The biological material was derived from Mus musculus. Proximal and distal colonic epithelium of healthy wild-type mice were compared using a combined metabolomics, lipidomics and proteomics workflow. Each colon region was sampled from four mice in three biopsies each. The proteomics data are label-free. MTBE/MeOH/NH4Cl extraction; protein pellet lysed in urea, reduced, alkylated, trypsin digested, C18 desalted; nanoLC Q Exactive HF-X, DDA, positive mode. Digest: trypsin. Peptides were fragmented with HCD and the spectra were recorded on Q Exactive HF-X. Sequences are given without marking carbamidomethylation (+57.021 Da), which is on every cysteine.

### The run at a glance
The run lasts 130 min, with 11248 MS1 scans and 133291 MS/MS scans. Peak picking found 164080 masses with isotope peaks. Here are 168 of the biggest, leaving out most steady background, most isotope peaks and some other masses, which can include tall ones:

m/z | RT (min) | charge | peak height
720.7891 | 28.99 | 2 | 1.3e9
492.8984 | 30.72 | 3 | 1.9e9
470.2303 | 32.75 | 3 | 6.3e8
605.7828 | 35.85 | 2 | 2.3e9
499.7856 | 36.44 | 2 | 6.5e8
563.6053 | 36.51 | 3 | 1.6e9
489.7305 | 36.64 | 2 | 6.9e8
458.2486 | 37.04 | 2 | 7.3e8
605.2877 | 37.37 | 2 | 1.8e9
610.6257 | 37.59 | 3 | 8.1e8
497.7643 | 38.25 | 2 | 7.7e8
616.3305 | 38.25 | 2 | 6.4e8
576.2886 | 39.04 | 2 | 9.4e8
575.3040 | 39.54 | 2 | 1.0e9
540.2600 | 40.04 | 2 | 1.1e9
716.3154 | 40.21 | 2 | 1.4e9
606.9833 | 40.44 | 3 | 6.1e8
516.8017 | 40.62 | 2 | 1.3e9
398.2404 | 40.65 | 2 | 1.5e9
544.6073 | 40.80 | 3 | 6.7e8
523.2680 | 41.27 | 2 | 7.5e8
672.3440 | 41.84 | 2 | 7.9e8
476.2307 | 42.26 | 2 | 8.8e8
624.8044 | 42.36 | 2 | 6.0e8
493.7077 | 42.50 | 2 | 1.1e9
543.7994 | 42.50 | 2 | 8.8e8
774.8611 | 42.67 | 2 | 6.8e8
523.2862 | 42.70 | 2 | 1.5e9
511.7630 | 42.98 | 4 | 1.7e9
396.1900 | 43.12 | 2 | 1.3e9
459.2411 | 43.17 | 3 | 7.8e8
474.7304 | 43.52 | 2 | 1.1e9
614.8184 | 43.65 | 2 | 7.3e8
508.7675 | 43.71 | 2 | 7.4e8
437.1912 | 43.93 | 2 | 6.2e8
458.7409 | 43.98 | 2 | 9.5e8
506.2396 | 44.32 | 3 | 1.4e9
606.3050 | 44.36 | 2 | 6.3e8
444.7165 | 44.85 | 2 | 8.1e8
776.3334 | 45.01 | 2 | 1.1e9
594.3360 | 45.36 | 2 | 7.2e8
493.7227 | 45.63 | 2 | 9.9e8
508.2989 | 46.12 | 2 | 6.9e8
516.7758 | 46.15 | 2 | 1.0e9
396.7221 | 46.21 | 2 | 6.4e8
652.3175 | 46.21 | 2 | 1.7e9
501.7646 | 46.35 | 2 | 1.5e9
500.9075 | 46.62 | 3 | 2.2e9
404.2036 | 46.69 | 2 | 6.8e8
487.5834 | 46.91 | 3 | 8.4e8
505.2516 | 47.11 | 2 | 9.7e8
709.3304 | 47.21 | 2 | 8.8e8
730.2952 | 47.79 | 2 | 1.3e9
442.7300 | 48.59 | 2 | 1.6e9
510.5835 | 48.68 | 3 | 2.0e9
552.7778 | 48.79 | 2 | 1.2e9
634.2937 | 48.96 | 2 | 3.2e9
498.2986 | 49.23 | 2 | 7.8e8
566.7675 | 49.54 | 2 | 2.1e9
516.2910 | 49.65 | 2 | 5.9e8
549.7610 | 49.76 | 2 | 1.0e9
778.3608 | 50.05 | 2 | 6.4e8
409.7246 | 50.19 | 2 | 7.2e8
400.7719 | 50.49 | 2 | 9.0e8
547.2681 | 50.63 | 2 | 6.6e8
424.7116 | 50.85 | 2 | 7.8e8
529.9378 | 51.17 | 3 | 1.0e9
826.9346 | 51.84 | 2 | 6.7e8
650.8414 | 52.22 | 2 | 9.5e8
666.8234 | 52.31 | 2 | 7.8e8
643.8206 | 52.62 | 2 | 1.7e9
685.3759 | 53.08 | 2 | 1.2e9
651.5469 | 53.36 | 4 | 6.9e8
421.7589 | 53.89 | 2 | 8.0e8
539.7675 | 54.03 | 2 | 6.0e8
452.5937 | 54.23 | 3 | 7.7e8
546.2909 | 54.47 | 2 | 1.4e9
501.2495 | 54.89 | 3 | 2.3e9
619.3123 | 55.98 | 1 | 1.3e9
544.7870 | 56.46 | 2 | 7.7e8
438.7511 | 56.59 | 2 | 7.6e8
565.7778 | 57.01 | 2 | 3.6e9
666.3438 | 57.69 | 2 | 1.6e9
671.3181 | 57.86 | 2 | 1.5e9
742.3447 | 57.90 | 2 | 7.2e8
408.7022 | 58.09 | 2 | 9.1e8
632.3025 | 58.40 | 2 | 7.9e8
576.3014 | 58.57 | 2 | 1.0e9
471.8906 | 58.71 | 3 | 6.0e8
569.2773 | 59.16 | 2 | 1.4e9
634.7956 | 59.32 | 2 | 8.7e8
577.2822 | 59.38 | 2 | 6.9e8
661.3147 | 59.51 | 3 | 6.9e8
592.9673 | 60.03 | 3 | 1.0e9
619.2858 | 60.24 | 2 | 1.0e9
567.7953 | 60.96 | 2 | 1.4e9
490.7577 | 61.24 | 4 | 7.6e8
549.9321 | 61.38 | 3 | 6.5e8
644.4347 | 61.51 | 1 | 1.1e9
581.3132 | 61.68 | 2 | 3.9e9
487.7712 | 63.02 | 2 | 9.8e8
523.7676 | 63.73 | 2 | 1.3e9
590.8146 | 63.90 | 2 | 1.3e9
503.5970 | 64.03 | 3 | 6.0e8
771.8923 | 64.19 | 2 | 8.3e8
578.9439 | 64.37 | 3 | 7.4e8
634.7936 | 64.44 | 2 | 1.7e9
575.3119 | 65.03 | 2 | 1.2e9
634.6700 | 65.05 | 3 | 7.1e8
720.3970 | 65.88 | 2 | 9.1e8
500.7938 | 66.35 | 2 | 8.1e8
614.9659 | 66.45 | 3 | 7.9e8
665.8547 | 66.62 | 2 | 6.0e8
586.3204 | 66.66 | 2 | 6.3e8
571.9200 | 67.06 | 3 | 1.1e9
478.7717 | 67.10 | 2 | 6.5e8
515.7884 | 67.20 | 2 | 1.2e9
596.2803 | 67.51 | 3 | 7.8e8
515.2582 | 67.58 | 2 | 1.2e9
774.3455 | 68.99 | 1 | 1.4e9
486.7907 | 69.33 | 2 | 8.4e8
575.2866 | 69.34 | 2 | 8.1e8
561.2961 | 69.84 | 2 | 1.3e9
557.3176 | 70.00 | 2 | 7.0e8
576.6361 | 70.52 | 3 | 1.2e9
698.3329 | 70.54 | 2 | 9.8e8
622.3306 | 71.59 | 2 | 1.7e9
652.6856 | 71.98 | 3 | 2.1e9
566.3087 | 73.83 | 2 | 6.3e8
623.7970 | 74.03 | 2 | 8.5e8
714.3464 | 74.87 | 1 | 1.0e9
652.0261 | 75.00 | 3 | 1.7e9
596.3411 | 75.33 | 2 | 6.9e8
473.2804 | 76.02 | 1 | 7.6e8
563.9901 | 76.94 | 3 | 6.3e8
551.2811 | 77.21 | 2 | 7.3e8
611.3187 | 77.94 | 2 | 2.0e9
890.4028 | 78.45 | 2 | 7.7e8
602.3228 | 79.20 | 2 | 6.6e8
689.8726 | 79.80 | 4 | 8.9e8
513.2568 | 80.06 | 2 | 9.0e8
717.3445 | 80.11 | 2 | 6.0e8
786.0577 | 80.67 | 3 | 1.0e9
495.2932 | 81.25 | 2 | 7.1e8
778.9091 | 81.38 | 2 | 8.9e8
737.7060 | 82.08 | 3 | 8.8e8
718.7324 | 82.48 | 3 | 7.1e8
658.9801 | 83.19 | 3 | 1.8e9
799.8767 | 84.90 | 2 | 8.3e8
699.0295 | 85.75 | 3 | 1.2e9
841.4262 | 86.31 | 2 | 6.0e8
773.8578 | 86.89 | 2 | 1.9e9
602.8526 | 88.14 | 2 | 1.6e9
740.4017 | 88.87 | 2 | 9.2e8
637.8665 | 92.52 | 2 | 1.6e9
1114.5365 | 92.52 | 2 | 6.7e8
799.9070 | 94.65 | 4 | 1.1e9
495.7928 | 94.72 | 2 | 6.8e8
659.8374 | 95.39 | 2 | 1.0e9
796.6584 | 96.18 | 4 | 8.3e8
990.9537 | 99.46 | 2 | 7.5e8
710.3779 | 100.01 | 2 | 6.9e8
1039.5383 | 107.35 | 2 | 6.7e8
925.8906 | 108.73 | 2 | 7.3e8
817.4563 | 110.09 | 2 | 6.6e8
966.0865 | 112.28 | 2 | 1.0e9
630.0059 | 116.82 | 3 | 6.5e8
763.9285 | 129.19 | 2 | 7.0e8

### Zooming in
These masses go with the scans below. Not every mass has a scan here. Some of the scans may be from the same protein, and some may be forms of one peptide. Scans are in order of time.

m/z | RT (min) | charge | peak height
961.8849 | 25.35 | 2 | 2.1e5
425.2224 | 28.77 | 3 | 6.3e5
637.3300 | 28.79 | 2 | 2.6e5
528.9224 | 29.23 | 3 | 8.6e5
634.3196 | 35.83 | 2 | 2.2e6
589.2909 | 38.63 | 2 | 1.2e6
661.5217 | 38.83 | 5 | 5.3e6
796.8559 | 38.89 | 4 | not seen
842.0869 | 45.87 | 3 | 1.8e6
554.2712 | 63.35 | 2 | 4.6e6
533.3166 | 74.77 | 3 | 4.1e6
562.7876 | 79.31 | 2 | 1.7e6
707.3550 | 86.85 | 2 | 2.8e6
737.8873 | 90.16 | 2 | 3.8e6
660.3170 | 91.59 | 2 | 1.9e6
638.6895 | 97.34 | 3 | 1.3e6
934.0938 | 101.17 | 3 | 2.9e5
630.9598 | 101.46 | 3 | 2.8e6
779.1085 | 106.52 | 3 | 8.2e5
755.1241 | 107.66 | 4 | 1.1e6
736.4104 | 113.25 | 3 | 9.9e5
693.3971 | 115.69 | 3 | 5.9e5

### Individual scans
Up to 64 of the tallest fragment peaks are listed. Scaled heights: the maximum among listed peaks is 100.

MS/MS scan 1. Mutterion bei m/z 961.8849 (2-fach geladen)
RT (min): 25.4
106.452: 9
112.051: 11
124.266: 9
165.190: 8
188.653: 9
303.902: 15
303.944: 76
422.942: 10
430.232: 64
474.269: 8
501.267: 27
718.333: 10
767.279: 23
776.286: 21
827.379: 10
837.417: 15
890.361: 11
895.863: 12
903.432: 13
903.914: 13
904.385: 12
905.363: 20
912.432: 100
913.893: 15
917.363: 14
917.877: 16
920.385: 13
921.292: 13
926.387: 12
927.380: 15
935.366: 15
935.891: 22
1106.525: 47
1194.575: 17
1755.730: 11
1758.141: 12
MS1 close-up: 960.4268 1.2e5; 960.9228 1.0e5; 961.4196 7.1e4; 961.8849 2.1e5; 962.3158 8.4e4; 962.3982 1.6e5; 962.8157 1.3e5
Explained peaks: none made
Call: unknown

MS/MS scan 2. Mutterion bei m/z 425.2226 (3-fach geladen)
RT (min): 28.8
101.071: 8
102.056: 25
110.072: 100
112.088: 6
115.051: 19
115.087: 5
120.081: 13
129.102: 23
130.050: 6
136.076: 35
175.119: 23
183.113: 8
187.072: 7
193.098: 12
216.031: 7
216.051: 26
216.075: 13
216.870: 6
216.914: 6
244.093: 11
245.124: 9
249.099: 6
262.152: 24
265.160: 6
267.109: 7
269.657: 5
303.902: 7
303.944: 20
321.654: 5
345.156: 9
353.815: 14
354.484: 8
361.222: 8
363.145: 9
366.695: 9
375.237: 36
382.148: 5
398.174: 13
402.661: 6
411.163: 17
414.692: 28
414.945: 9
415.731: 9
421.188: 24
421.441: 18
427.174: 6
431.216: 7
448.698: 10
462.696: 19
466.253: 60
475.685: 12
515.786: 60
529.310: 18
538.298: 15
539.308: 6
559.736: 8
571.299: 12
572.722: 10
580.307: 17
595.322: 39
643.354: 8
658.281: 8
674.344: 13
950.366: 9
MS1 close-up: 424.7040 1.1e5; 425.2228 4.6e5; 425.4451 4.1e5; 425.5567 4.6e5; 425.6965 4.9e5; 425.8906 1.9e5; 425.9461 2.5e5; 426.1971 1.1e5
Explained peaks: 102.056 (immonium E), 112.088 (immonium R-NH3), 115.051 (b2), 175.119 (y1), 244.093 (b3), 245.124 (y2-NH3), 262.152 (y2), 361.222 (y3), 415.731 (y7^2), 466.253 (y8^2), 515.786 (y9^2), 571.299 (y10-H2O^2), 580.307 (y10^2), 674.344 (y6)
Call: GGEVTRPSEVSR
Confidence in the match: 0.99
Competing matches: none in contention
Source protein: Sorting nexin-15 (Snx15, Q91WE1)

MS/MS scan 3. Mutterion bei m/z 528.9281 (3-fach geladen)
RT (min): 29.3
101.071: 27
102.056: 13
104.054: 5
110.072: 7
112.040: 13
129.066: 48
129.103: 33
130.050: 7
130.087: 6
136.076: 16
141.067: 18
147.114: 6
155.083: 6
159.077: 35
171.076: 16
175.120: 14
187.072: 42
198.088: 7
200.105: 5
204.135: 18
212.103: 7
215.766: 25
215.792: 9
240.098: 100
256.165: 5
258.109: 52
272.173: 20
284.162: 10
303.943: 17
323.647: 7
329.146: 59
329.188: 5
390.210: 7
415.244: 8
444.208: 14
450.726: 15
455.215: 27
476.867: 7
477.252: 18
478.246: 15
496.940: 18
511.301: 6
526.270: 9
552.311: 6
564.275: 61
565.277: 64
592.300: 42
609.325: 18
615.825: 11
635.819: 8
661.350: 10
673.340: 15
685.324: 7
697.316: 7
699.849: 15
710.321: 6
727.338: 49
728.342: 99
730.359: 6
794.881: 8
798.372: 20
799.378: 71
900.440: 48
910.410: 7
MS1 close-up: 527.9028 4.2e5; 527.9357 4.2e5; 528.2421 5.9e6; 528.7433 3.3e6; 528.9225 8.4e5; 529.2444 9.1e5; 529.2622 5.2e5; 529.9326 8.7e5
Explained peaks: 102.056 (immonium E), 175.120 (y1), 272.173 (y2), 329.188 (y3), 478.246 (y9^2), 699.849 (y14^2), 727.338 (b7), 798.372 (b8)
Call: WASTPSPATEVEGPR
Confidence in the match: 0.50
Competing matches: none in contention
Source protein: ADAM metallopeptidase with thrombospondin type 1 motif 17 (Adamts17, E9Q4D1), if the peptide is right

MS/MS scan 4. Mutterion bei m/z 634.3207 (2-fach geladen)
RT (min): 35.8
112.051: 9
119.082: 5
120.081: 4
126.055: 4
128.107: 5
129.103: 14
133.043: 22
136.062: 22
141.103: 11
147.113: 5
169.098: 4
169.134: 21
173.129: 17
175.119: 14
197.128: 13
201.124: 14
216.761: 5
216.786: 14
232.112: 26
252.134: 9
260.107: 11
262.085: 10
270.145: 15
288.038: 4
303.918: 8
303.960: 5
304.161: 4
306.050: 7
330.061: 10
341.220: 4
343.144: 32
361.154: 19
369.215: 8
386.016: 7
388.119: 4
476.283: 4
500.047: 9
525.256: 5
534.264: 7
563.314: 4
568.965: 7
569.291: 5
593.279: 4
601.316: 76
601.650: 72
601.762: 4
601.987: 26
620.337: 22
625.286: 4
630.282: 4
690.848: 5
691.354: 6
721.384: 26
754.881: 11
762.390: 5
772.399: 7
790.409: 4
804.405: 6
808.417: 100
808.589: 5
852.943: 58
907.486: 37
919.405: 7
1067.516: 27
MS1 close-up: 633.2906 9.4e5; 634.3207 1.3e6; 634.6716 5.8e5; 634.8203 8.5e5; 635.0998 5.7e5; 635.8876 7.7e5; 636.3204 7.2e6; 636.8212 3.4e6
Explained peaks: 133.043 (immonium C(cam)), 173.129 (a2), 175.119 (y1), 201.124 (b2), 343.144 (b3-H2O), 361.154 (b3), 476.283 (y4), 525.256 (y10-H2O^2), 534.264 (y10^2), 563.314 (y5), 620.337 (y6), 721.384 (y7), 790.409 (y8-H2O), 808.417 (y8), 907.486 (y9), 1067.516 (y10)
Call: VTCVSTGSTTVR
Confidence in the match: 0.99
Competing matches: none in contention
Source protein: Receptor-type tyrosine-protein phosphatase F (Ptprf, A2A8L5)

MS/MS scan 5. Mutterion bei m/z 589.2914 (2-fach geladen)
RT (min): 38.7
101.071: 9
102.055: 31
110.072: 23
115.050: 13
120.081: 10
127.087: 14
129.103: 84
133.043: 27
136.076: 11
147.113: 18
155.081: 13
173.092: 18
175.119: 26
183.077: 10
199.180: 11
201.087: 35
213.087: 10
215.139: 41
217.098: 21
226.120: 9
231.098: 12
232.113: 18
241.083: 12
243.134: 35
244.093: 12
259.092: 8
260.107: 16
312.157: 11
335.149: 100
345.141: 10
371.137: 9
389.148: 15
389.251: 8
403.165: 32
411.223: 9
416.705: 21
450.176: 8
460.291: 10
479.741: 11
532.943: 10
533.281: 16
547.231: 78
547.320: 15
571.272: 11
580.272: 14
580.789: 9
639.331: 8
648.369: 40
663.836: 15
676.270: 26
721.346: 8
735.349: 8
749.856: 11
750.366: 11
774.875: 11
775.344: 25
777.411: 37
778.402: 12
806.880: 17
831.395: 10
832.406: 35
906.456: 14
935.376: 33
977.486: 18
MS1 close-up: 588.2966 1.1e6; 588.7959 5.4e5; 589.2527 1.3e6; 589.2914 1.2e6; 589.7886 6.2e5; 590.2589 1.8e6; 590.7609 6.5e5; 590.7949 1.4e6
Explained peaks: 102.055 (a1), 173.092 (a2), 175.119 (y1), 183.077 (b2-H2O), 201.087 (b2), 389.251 (y3), 460.291 (y4), 547.320 (y5), 648.369 (y6), 777.411 (y7), 906.456 (y8), 977.486 (y9)
Call: EAAEETSALTR
Confidence in the match: 0.99
Competing matches: none in contention
Source protein: F-box only protein 4 (Fbxo4, Q8CHQ0)

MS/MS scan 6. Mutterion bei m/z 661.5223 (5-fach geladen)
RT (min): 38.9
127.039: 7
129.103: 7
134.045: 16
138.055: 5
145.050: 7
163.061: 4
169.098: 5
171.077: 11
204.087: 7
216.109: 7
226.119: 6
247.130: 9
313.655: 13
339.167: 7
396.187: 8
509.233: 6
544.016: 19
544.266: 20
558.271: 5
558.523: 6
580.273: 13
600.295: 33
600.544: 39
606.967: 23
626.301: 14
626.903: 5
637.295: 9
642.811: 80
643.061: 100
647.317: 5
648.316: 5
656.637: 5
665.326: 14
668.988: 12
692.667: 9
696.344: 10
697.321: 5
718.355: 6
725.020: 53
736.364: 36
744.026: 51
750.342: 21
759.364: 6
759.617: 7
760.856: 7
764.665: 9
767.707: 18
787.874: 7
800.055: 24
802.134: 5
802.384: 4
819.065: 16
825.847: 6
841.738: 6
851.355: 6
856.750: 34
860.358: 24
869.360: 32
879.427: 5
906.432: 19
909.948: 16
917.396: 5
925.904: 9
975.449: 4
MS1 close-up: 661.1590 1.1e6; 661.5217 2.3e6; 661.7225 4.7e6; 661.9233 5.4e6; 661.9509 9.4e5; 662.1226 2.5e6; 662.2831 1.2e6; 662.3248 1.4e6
Explained peaks: 129.103 (a2), 226.119 (int. GPA), 313.655 (y6^2), 339.167 (int. P(ox)GPA), 396.187 (int. P(ox)GPAG), 509.233 (int. P(ox)P(ox)GPAG), 606.967 (y18^3), 626.301 (y6), 647.317 (b8-H2O), 665.326 (b8), 668.988 (y20^3), 692.667 (y21^3), 696.344 (y14^2), 718.355 (b9-H2O), 725.020 (y22^3), 736.364 (b9), 744.026 (y23^3), 767.707 (y24^3), 800.055 (y25^3), 819.065 (y26^3), 856.750 (y27^3), 906.432 (b11), 909.948 (y18^2)
Call: VGP(ox)P(ox)GPAGAP(ox)GPAGPAGEP(ox)GKEGPP(ox)GLRGDP(ox)GSHGR
Confidence in the match: 0.35
Competing matches: none in contention
Source protein: Collagen alpha-2(V) chain (Col5a2, Q3U962), if the peptide is right

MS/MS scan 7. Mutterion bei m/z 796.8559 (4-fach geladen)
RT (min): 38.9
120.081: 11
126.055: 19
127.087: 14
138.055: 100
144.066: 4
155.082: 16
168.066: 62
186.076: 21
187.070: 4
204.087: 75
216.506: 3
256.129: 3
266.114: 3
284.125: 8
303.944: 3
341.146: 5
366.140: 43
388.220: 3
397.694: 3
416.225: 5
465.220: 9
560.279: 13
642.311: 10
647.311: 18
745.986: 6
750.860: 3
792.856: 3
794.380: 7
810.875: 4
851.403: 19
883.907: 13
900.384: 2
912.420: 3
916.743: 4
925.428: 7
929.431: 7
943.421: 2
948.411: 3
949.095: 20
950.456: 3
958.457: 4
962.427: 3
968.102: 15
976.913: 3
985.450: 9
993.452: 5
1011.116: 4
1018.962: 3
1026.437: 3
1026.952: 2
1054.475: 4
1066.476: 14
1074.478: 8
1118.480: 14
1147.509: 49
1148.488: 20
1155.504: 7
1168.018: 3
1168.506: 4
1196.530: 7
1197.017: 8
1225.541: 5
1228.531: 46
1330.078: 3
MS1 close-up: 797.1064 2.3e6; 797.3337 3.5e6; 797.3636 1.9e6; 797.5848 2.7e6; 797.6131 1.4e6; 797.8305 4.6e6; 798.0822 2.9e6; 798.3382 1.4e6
Explained peaks: 120.081 (immonium F), 127.087 (a2), 155.082 (b2), 256.129 (a3), 266.114 (b3-H2O), 284.125 (b3), 341.146 (b4), 397.694 (y8^2), 416.225 (y4), 560.279 (y6), 647.311 (y7), 794.380 (y8), 851.403 (y9), 1066.476 (y22-H2O^2), 1168.506 (y24^2)
Call: GPEGPP(ox)GKP(ox)GEDGEP(ox)GRNGNTGEVGFSGSP(ox)GAR
Confidence in the match: 0.30
Competing matches: none in contention
Source protein: Collagen alpha-2(V) chain (Col5a2, Q3U962), if the peptide is right

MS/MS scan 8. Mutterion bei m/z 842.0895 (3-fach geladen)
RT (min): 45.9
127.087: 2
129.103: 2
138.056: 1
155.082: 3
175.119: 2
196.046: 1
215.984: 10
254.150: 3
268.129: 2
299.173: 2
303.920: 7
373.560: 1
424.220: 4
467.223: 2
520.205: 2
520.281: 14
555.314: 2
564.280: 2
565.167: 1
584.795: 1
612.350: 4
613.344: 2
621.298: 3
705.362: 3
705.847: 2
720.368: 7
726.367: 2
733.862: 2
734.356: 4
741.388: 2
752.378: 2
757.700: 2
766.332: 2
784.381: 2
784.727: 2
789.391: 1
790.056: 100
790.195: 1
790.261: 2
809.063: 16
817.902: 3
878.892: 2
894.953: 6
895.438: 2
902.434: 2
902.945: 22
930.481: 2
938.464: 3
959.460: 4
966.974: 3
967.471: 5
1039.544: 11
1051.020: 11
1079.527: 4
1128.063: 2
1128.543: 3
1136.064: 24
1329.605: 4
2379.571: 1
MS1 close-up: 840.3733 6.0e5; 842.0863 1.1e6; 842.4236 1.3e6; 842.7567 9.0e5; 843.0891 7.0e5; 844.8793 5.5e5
Explained peaks: 129.103 (a2), 175.119 (y1), 254.150 (b3), 268.129 (int. GPP(ox)), 299.173 (int. P(ox)GK), 424.220 (b5), 467.223 (int. P(ox)GPAGA), 520.281 (y10^2), 584.795 (y11^2), 612.350 (y6), 705.362 (y14^2), 720.368 (b9), 733.862 (y15^2), 741.388 (y7), 757.700 (y25^3), 790.056 (y26^3), 809.063 (y27^3), 817.902 (y17^2), 902.945 (y19^2), 938.464 (y20^2), 966.974 (y21^2), 967.471 (y21^2 isotope), 1039.544 (y10), 1051.020 (y23^2), 1079.527 (y24^2), 1136.064 (y25^2)
Call: VGPP(ox)GPAGAP(ox)GPAGP(ox)AGEP(ox)GKEGPP(ox)GLR
Confidence in the match: 0.70
Competing matches: none in contention
Source protein: Collagen alpha-2(V) chain (Col5a2, Q3U962), if the peptide is right

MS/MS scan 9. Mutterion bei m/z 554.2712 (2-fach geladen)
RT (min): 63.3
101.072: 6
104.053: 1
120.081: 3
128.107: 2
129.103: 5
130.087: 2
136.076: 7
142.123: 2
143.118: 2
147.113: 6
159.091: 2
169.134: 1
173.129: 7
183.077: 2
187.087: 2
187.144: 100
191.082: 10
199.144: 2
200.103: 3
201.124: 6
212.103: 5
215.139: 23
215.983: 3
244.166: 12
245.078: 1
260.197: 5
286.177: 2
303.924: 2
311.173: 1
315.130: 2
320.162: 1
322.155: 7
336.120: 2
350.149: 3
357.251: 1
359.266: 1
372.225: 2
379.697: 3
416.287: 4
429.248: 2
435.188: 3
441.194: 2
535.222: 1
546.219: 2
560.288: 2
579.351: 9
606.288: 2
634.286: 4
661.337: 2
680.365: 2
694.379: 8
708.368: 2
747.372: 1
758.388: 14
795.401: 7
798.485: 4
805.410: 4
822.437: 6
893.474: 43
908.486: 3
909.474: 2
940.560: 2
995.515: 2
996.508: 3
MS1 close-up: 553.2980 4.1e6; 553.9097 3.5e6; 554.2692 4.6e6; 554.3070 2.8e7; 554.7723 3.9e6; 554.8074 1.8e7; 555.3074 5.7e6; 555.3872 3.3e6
Explained peaks: 101.072 (immonium Q), 104.053 (immonium M), 129.103 (y1-H2O), 130.087 (y1-NH3), 136.076 (immonium Y), 147.113 (y1), 159.091 (immonium W), 322.155 (a2), 350.149 (b2), 372.225 (y3), 379.697 (y7^2), 429.248 (y4), 560.288 (y5), 661.337 (y6), 758.388 (y7)
Call: YWPTMGPQK
Confidence in the match: 0.90
Competing matches: none in contention
Source protein: Beta-galactosidase (Glb1, P23780)
Further peaks fit a co-eluting peptide: TIAQDYGVLK [z=2] - 215.139 (b2), 260.197 (y2), 286.177 (b3), 359.266 (y3), 416.287 (y4), 579.351 (y5), 694.379 (y6), 822.437 (y7), 893.474 (y8)

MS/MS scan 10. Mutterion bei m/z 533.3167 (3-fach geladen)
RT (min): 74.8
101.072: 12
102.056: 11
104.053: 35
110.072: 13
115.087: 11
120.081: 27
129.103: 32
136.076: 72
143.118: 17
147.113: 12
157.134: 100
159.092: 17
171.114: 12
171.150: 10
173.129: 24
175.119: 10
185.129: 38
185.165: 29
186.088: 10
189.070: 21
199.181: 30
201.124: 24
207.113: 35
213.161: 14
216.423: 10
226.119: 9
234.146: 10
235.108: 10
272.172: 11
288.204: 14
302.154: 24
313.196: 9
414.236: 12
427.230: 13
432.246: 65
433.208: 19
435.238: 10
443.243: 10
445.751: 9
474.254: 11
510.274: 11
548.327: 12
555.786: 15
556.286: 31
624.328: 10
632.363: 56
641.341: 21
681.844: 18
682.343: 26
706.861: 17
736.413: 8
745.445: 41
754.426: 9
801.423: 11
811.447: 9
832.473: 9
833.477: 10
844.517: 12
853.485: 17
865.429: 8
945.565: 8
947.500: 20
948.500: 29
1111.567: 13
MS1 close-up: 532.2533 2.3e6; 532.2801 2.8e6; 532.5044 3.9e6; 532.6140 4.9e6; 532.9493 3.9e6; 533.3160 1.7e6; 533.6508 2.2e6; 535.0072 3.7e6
Explained peaks: 101.072 (immonium Q), 129.103 (y1-H2O), 147.113 (y1), 159.092 (immonium W), 234.146 (y2), 414.236 (y4-H2O), 432.246 (y4), 443.243 (b3), 632.363 (y6), 736.413 (b6-H2O), 745.445 (y7), 754.426 (b6), 844.517 (y8), 945.565 (y9)
Call: WKQPLTVIVTPTSK
Confidence in the match: 0.99
Competing matches: none in contention
Source protein: E3 ubiquitin-protein ligase Itchy (Itch, Q8C863)

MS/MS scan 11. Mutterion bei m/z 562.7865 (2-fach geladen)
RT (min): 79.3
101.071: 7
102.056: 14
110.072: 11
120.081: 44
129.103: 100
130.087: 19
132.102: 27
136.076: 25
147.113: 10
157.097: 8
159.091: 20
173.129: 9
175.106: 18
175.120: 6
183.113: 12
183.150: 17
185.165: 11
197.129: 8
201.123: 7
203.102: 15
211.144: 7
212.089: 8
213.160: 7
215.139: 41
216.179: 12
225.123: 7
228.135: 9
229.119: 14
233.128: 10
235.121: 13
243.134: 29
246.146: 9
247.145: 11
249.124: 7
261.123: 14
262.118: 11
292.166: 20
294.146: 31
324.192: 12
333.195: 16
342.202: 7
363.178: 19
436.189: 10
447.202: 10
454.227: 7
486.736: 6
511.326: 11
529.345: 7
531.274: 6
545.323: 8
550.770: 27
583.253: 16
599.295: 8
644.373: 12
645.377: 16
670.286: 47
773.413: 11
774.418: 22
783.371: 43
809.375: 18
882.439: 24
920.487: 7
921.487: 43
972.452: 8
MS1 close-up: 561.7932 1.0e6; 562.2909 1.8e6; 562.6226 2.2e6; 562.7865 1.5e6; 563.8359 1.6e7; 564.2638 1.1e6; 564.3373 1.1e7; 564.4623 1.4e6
Explained peaks: 102.056 (a1), 120.081 (immonium F), 129.103 (y1-H2O), 130.087 (y1-NH3), 147.113 (y1), 215.139 (a2), 225.123 (b2-H2O), 243.134 (b2), 324.192 (b3-H2O), 342.202 (b3), 436.189 (y3), 583.253 (y4), 670.286 (y5), 783.371 (y6), 882.439 (y7)
Call: ELVLSFCEK
Confidence in the match: 0.99
Competing matches: none in contention
Source protein: BRCA2 and CDKN1A-interacting protein (Bccip, Q9CWI3)
Further peaks fit a co-eluting peptide: TTFEDLIQR [z=2] - 175.120 (y1), 203.102 (b2), 529.345 (y4), 644.373 (y5), 773.413 (y6), 920.487 (y7)

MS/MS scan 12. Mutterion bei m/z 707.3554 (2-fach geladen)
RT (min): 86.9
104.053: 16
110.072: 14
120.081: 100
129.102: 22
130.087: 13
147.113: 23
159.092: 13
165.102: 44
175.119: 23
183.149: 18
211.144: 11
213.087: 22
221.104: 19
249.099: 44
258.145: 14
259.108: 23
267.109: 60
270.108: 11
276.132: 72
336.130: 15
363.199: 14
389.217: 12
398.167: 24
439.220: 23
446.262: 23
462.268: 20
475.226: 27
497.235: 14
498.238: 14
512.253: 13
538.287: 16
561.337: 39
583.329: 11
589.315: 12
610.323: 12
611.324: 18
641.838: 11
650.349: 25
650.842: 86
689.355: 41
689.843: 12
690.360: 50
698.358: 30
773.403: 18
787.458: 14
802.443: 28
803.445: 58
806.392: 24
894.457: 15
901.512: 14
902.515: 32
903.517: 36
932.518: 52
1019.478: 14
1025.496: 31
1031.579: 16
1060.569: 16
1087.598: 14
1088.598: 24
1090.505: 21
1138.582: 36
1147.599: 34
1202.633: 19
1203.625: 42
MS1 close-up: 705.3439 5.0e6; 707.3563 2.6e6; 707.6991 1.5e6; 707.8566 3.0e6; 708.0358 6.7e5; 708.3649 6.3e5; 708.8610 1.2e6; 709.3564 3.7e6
Explained peaks: 110.072 (immonium H), 129.102 (y1-H2O), 130.087 (y1-NH3), 147.113 (y1), 159.092 (immonium W), 249.099 (b2-H2O), 258.145 (y2-H2O), 267.109 (b2), 336.130 (b3-H2O), 446.262 (y4), 787.458 (y7), 1060.569 (y9), 1147.599 (y10)
Call: EHSSWDLLGLEK
Confidence in the match: 0.90
Competing matches: none in contention
Source protein: Receptor-type tyrosine-protein phosphatase F (Ptprf, A2A8L5)
Further peaks fit a co-eluting peptide: FQIMNEIVYEK [z=2] - 276.132 (b2), 389.217 (b3), 439.220 (y3), 538.287 (y4), 894.457 (y7), 1025.496 (y8), 1138.582 (y9)

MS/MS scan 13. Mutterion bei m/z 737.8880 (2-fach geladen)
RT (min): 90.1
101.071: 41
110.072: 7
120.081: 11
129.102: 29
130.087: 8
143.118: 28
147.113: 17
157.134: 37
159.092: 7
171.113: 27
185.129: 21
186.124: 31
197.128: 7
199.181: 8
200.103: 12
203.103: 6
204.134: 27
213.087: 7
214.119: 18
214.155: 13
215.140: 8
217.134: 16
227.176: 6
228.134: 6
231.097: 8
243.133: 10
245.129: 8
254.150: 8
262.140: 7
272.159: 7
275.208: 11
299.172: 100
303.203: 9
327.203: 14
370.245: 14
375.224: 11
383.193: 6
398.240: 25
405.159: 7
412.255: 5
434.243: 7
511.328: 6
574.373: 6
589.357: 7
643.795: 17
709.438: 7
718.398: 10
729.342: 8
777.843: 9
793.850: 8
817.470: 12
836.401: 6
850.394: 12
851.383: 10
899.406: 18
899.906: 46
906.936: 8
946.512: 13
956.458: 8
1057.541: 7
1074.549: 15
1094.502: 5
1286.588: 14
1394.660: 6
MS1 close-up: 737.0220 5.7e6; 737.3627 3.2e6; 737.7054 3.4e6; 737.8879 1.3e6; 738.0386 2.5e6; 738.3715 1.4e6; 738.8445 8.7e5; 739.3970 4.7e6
Explained peaks: 101.071 (immonium Q), 129.102 (y1-H2O), 130.087 (y1-NH3), 143.118 (a2), 147.113 (y1), 171.113 (b2), 254.150 (b3-H2O), 262.140 (y2), 272.159 (b3), 375.224 (y3), 383.193 (b4-H2O), 589.357 (y5), 718.398 (y6), 817.470 (y7), 946.512 (y8), 1057.541 (y9-NH3)
Call: GLTEQEVETILDK
Confidence in the match: 0.99
Competing matches: none in contention
Source protein: Cullin-3 (Cul3, Q9JLV5)
Further peaks fit a co-eluting peptide: AINVLLEGNPDTHSWEMVGK [z=3] - 185.129 (b2), 204.134 (y2), 299.172 (b3), 303.203 (y3), 398.240 (b4), 434.243 (y4), 511.328 (b5), 836.401 (y7), 1286.588 (y11)

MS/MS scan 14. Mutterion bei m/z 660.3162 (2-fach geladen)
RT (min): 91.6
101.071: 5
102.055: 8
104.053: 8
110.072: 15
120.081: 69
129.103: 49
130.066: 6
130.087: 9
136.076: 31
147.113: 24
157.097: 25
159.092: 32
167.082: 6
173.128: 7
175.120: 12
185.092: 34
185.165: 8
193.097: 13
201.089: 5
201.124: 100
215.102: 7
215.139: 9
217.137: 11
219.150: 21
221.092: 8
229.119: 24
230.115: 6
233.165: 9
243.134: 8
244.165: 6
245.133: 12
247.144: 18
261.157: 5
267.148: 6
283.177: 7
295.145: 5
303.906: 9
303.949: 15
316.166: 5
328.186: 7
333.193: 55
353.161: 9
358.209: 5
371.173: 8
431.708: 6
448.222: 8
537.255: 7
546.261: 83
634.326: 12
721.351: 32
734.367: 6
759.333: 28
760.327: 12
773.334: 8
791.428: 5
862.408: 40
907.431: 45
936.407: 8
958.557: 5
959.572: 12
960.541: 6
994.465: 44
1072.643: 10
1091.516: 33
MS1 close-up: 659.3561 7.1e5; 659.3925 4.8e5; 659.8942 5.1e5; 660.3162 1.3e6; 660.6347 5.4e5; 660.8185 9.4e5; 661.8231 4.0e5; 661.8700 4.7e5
Explained peaks: 129.103 (y1-H2O), 130.087 (y1-NH3), 147.113 (y1), 157.097 (int. PS-CO), 159.092 (immonium W), 167.082 (int. PS-H2O), 185.092 (int. PS), 201.124 (a2), 215.102 (int. VD), 229.119 (b2), 316.166 (y2-NH3), 333.193 (y2), 353.161 (int. PSW-H2O), 371.173 (int. PSW), 448.222 (y3), 537.255 (y9-H2O^2), 546.261 (y9^2), 634.326 (y5), 721.351 (y6), 907.431 (y7), 994.465 (y8), 1091.516 (y9)
Call: DLPSWSSVDWK
Confidence in the match: 0.99
Competing matches: none in contention
Source protein: F-box only protein 4 (Fbxo4, Q8CHQ0)

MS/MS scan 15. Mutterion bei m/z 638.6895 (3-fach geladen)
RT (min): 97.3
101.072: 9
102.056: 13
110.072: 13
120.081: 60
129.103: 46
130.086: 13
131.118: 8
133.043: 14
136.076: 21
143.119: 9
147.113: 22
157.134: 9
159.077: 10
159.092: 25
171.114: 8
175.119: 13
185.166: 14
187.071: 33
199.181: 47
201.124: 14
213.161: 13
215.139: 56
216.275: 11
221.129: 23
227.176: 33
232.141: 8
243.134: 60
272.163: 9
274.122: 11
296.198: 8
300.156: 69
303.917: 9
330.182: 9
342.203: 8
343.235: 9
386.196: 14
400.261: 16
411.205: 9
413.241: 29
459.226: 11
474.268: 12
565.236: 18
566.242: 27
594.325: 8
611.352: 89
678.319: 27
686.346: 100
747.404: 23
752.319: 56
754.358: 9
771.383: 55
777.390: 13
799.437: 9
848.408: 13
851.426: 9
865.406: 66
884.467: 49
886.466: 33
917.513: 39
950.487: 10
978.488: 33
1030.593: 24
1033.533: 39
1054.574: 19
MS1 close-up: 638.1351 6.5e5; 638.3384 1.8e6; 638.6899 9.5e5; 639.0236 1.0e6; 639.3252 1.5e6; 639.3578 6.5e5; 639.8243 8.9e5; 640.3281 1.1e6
Explained peaks: 102.056 (immonium E), 120.081 (immonium F), 129.103 (y1-H2O), 130.086 (y1-NH3), 133.043 (immonium C(cam)), 147.113 (y1), 272.163 (int. TVA), 300.156 (int. VAE), 343.235 (y3), 386.196 (y7^2), 400.261 (y4), 594.325 (y6-NH3), 611.352 (y6), 747.404 (b7), 754.358 (y7-NH3), 771.383 (y7), 884.467 (y8), 917.513 (b9), 1030.593 (b10), 1054.574 (y10)
Call: FKTVAEALGILCPNGPVK
Confidence in the match: 0.99
Competing matches: none in contention
Source protein: Beta-galactosidase (Glb1, P23780)
Further peaks fit a co-eluting peptide: IEFSLPDLEGR [z=2] - 175.119 (y1), 232.141 (y2), 243.134 (b2), 474.268 (y4), 686.346 (y6), 799.437 (y7), 886.466 (y8), 1033.533 (y9)

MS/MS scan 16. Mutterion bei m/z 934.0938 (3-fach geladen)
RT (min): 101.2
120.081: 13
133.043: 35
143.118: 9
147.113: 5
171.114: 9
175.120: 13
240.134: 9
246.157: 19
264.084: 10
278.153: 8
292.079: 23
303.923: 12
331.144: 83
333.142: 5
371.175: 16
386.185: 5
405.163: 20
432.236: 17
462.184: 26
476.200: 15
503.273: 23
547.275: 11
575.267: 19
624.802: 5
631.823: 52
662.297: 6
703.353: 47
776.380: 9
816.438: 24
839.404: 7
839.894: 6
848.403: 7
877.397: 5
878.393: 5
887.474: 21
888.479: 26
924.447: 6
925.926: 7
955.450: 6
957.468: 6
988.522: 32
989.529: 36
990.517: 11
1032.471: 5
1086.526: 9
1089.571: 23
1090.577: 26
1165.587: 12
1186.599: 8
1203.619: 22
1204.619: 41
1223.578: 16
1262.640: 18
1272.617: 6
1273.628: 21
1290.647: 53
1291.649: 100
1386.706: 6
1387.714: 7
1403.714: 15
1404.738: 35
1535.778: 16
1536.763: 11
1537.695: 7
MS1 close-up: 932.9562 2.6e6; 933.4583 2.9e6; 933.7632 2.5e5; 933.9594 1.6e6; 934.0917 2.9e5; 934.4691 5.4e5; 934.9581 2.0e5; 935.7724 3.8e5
Explained peaks: none made
Call: unknown
Seems to contain ions of: AVCMLSNTTAIAEAWAR [z=2] - 171.114 (b2), 175.120 (y1), 246.157 (y2), 331.144 (b3), 432.236 (y3), 462.184 (b4), 503.273 (y4), 575.267 (b5), 662.297 (b6), 703.353 (y6), 816.438 (y7), 887.474 (y8), 988.522 (y9), 1089.571 (y10), 1203.619 (y11), 1290.647 (y12)

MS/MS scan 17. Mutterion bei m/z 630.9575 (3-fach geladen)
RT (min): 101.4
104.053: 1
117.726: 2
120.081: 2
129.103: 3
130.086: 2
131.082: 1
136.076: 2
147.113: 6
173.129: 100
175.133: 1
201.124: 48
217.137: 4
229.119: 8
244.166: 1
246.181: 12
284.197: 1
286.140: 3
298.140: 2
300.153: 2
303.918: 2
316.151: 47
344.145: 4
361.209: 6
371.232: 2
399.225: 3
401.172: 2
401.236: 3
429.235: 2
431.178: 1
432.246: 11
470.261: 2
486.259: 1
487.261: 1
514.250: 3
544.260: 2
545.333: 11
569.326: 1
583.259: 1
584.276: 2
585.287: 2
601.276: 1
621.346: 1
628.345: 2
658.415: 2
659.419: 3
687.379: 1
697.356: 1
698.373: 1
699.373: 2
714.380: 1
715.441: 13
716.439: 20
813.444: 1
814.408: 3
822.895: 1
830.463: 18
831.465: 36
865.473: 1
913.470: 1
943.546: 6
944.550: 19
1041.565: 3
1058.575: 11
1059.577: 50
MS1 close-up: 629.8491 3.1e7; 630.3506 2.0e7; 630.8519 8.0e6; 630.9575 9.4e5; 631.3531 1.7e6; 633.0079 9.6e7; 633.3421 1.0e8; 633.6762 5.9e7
Explained peaks: 104.053 (immonium M), 120.081 (immonium F), 129.103 (y1-H2O), 130.086 (y1-NH3), 131.082 (a2), 136.076 (immonium Y), 147.113 (y1), 246.181 (y2), 569.326 (y4)
Call: ASGYTFTNYWMHWVK
Confidence in the match: 0.60
Competing matches: none in contention
Source protein: a variant or close relative of Igh protein (Igh, Q58E56), if the peptide is right
Further peaks fit a co-eluting peptide: SLDLDGIIADVK [z=2] - 201.124 (b2), 316.151 (b3), 361.209 (y3), 429.235 (b4), 432.246 (y4), 544.260 (b5), 545.333 (y5), 658.415 (y6), 830.463 (y8), 943.546 (y9), 1058.575 (y10)

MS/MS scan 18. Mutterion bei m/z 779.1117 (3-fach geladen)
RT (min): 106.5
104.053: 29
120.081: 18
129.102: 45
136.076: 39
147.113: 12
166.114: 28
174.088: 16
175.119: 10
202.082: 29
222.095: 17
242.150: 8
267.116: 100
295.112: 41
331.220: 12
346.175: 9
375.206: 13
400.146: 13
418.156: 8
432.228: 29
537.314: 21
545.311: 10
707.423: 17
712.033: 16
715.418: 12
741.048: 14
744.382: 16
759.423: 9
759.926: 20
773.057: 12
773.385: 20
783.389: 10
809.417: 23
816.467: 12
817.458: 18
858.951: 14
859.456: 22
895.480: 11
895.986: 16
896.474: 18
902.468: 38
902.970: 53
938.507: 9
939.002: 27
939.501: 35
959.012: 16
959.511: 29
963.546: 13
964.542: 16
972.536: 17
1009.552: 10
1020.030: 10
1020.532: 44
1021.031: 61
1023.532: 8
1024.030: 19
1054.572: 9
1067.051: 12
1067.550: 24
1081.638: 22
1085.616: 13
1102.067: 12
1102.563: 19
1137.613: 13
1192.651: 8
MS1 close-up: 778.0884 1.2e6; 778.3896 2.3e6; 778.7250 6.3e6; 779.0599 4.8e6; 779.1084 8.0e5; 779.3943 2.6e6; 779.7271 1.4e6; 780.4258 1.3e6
Explained peaks: 129.102 (y1-H2O), 136.076 (immonium Y), 147.113 (y1), 783.389 (y6), 896.474 (y7), 938.507 (y16-H2O^2), 939.002 (y16-NH3^2), 939.501 (y16-NH3^2 isotope), 972.536 (b9), 1009.552 (y8), 1054.572 (y18^2), 1085.616 (b10), 1137.613 (y9)
Call: KVITDSTLNLIQLLESYKEK
Confidence in the match: 0.90
Competing matches: none in contention
Source protein: Tripartite motif-containing protein 16 (Trim16, Q99PP9)
Further peaks fit a co-eluting peptide: MYYSGVDPTKDIFTGLIGPMK [z=3] - 295.112 (b2), 375.206 (y3), 432.228 (y4), 545.311 (y5), 715.418 (y7), 816.467 (y8)

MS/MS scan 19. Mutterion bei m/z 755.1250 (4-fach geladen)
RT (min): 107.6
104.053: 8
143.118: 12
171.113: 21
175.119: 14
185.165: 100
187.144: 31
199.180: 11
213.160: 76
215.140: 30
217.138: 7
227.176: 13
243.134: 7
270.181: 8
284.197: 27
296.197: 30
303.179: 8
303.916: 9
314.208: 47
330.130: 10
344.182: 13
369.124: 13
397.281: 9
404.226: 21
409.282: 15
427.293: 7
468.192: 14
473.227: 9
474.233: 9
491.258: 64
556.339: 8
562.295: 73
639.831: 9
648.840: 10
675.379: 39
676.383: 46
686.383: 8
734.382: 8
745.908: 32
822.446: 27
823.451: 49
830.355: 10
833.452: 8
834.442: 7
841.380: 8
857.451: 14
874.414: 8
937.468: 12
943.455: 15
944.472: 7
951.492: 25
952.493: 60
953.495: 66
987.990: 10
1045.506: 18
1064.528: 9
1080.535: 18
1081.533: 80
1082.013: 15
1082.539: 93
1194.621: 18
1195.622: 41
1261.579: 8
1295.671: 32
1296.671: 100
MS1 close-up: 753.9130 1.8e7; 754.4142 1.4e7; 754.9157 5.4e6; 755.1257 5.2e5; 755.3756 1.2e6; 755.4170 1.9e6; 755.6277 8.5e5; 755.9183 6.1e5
Explained peaks: 104.053 (immonium M), 143.118 (a2), 171.113 (b2), 284.197 (b3), 397.281 (b4), 841.380 (y24^3), 857.451 (b8), 874.414 (y25^3), 937.468 (y18^2), 987.990 (y19^2), 1045.506 (y20^2), 1261.579 (y24^2)
Call: VAILVDDMADTCGTICHAADKLLSAGATK
Confidence in the match: 0.90
Competing matches: none in contention
Source protein: Ribose-phosphate pyrophosphokinase 2 (Prps2, Q9CS42)
Further peaks fit a co-eluting peptide: LVTLEEFLASTQR [z=2] - 175.119 (y1), 213.160 (b2), 303.179 (y2), 314.208 (b3), 404.226 (y3), 427.293 (b4), 491.258 (y4), 556.339 (b5), 562.295 (y5), 675.379 (y6), 822.446 (y7), 951.492 (y8), 1080.535 (y9)

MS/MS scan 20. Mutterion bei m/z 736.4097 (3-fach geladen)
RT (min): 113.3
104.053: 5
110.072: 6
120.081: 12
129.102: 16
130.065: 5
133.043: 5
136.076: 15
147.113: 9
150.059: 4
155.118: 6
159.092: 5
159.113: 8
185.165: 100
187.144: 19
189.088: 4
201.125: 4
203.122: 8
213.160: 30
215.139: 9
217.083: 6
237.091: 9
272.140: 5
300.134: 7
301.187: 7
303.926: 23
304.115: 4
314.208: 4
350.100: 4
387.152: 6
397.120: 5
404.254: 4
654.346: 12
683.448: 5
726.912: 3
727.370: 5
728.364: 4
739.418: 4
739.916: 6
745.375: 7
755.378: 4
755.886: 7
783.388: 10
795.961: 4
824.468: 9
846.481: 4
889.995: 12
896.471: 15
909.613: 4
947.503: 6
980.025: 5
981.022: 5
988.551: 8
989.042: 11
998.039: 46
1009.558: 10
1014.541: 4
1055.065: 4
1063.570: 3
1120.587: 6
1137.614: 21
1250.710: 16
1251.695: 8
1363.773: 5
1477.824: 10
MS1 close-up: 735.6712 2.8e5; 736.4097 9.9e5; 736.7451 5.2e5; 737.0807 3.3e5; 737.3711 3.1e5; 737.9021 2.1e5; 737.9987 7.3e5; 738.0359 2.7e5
Relative to scan 18, the neutral mass is about 128.11 Da lighter. Shared peaks include that scan's y1, y6, y7, y8 and y9.
Explained peaks: 129.102 (y1-H2O), 136.076 (immonium Y), 147.113 (y1), 185.165 (a2), 187.144 (int. IT-CO), 189.088 (int. ST), 213.160 (b2), 215.139 (int. IT), 217.083 (int. TD), 304.115 (int. TDS), 314.208 (b3), 404.254 (y3), 654.346 (y5), 739.418 (y12^2), 739.916 (y12^2 isotope), 783.388 (y6), 795.961 (y13^2), 846.481 (y14^2), 889.995 (y15^2), 896.471 (y7), 947.503 (y16^2), 989.042 (y17-H2O^2), 998.039 (y17^2), 1009.558 (y8), 1120.587 (y9-NH3), 1137.614 (y9), 1250.710 (y10), 1363.773 (y11), 1477.824 (y12)
Call: VITDSTLNLIQLLESYKEK
Confidence in the match: 0.99
Competing matches: none in contention
Source protein: Tripartite motif-containing protein 16 (Trim16, Q99PP9)

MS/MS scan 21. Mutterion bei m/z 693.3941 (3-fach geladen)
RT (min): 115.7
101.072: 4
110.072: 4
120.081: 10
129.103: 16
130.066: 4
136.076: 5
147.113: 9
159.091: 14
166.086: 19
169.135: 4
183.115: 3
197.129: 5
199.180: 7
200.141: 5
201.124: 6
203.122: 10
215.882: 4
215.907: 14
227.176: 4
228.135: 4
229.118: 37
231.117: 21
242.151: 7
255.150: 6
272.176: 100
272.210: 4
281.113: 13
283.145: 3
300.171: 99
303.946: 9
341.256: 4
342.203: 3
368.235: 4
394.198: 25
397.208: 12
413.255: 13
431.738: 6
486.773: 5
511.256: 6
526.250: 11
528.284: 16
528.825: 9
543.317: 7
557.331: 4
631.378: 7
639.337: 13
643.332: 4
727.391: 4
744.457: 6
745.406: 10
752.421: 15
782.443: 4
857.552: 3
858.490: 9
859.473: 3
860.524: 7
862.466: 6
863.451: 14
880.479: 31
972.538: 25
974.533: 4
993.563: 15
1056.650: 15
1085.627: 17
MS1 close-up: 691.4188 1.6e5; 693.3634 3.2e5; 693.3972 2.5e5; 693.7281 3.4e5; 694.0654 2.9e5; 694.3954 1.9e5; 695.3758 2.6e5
Compared with scan 18, this peptide measures about 257.15 Da lighter. The peaks in common include scan 18's b9, b10 and y1. Moved by the same mass: that scan's y6 to 526.250 (y4 here), y9 to 880.479 (y7 here).
Explained peaks: 101.072 (immonium Q), 129.103 (y1-H2O), 136.076 (immonium Y), 147.113 (y1), 341.256 (b3), 397.208 (y3), 431.738 (y7-H2O^2), 486.773 (b9^2), 526.250 (y4), 543.317 (b10^2), 557.331 (b5), 639.337 (y5), 745.406 (b7), 752.421 (y6), 858.490 (b8), 862.466 (y7-H2O), 863.451 (y7-NH3), 880.479 (y7), 972.538 (b9), 993.563 (y8), 1085.627 (b10)
Call: KVITDSTLNLIQLLESYK
Confidence in the match: 0.99
Competing matches: none in contention
Source protein: Tripartite motif-containing protein 16 (Trim16, Q99PP9)

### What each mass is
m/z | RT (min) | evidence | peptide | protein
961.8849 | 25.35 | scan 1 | unknown | -
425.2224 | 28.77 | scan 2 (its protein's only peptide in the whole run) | GGEVTRPSEVSR | Snx15 (rests on one peptide)
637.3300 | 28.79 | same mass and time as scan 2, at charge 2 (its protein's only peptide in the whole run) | GGEVTRPSEVSR | Snx15 (rests on one peptide)
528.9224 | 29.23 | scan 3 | WASTPSPATEVEGPR (only a guess) | Adamts17, if the peptide is right
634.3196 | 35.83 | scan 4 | VTCVSTGSTTVR | Ptprf
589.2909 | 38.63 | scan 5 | EAAEETSALTR | Fbxo4
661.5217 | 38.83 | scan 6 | VGP(ox)P(ox)GPAGAP(ox)GPAGPAGEP(ox)GKEGPP(ox)GLRGDP(ox)GSHGR (only a guess) | Col5a2, if the peptide is right
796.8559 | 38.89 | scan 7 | GPEGPP(ox)GKP(ox)GEDGEP(ox)GRNGNTGEVGFSGSP(ox)GAR (only a guess) | Col5a2, if the peptide is right
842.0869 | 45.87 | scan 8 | VGPP(ox)GPAGAP(ox)GPAGP(ox)AGEP(ox)GKEGPP(ox)GLR (uncertain) | Col5a2, if the peptide is right
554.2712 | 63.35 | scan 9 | YWPTMGPQK | Glb1
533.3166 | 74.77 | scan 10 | WKQPLTVIVTPTSK | Itch
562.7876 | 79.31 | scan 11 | ELVLSFCEK | Bccip
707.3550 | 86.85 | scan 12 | EHSSWDLLGLEK | Ptprf
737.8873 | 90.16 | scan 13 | GLTEQEVETILDK | Cul3
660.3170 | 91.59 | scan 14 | DLPSWSSVDWK | Fbxo4
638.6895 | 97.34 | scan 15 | FKTVAEALGILCPNGPVK | Glb1
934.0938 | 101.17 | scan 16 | unknown | -
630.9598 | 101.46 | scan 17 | ASGYTFTNYWMHWVK (uncertain) | a variant or close relative of Igh, if the peptide is right
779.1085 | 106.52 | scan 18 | KVITDSTLNLIQLLESYKEK | Trim16
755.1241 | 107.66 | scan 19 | VAILVDDMADTCGTICHAADKLLSAGATK | Prps2
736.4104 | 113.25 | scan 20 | VITDSTLNLIQLLESYKEK | Trim16
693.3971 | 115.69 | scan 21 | KVITDSTLNLIQLLESYK | Trim16

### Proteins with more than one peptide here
- Scans 4 and 12: 2 peptides of Receptor-type tyrosine-protein phosphatase F (Ptprf, A2A8L5). These scans cover residues 613-624 and 665-676 of its 1898 residues.
- Scans 5 and 14: 2 peptides of F-box only protein 4 (Fbxo4, Q8CHQ0). These scans cover residues 49-59 and 104-114 of its 385 residues.
- Scans 9 and 15: 2 peptides of Beta-galactosidase (Glb1, P23780). These scans cover residues 383-400 and 593-601 of its 647 residues.
- Scans 18, 20 and 21: 3 peptides of Tripartite motif-containing protein 16 (Trim16, Q99PP9). These scans cover residues 304-323 of its 556 residues.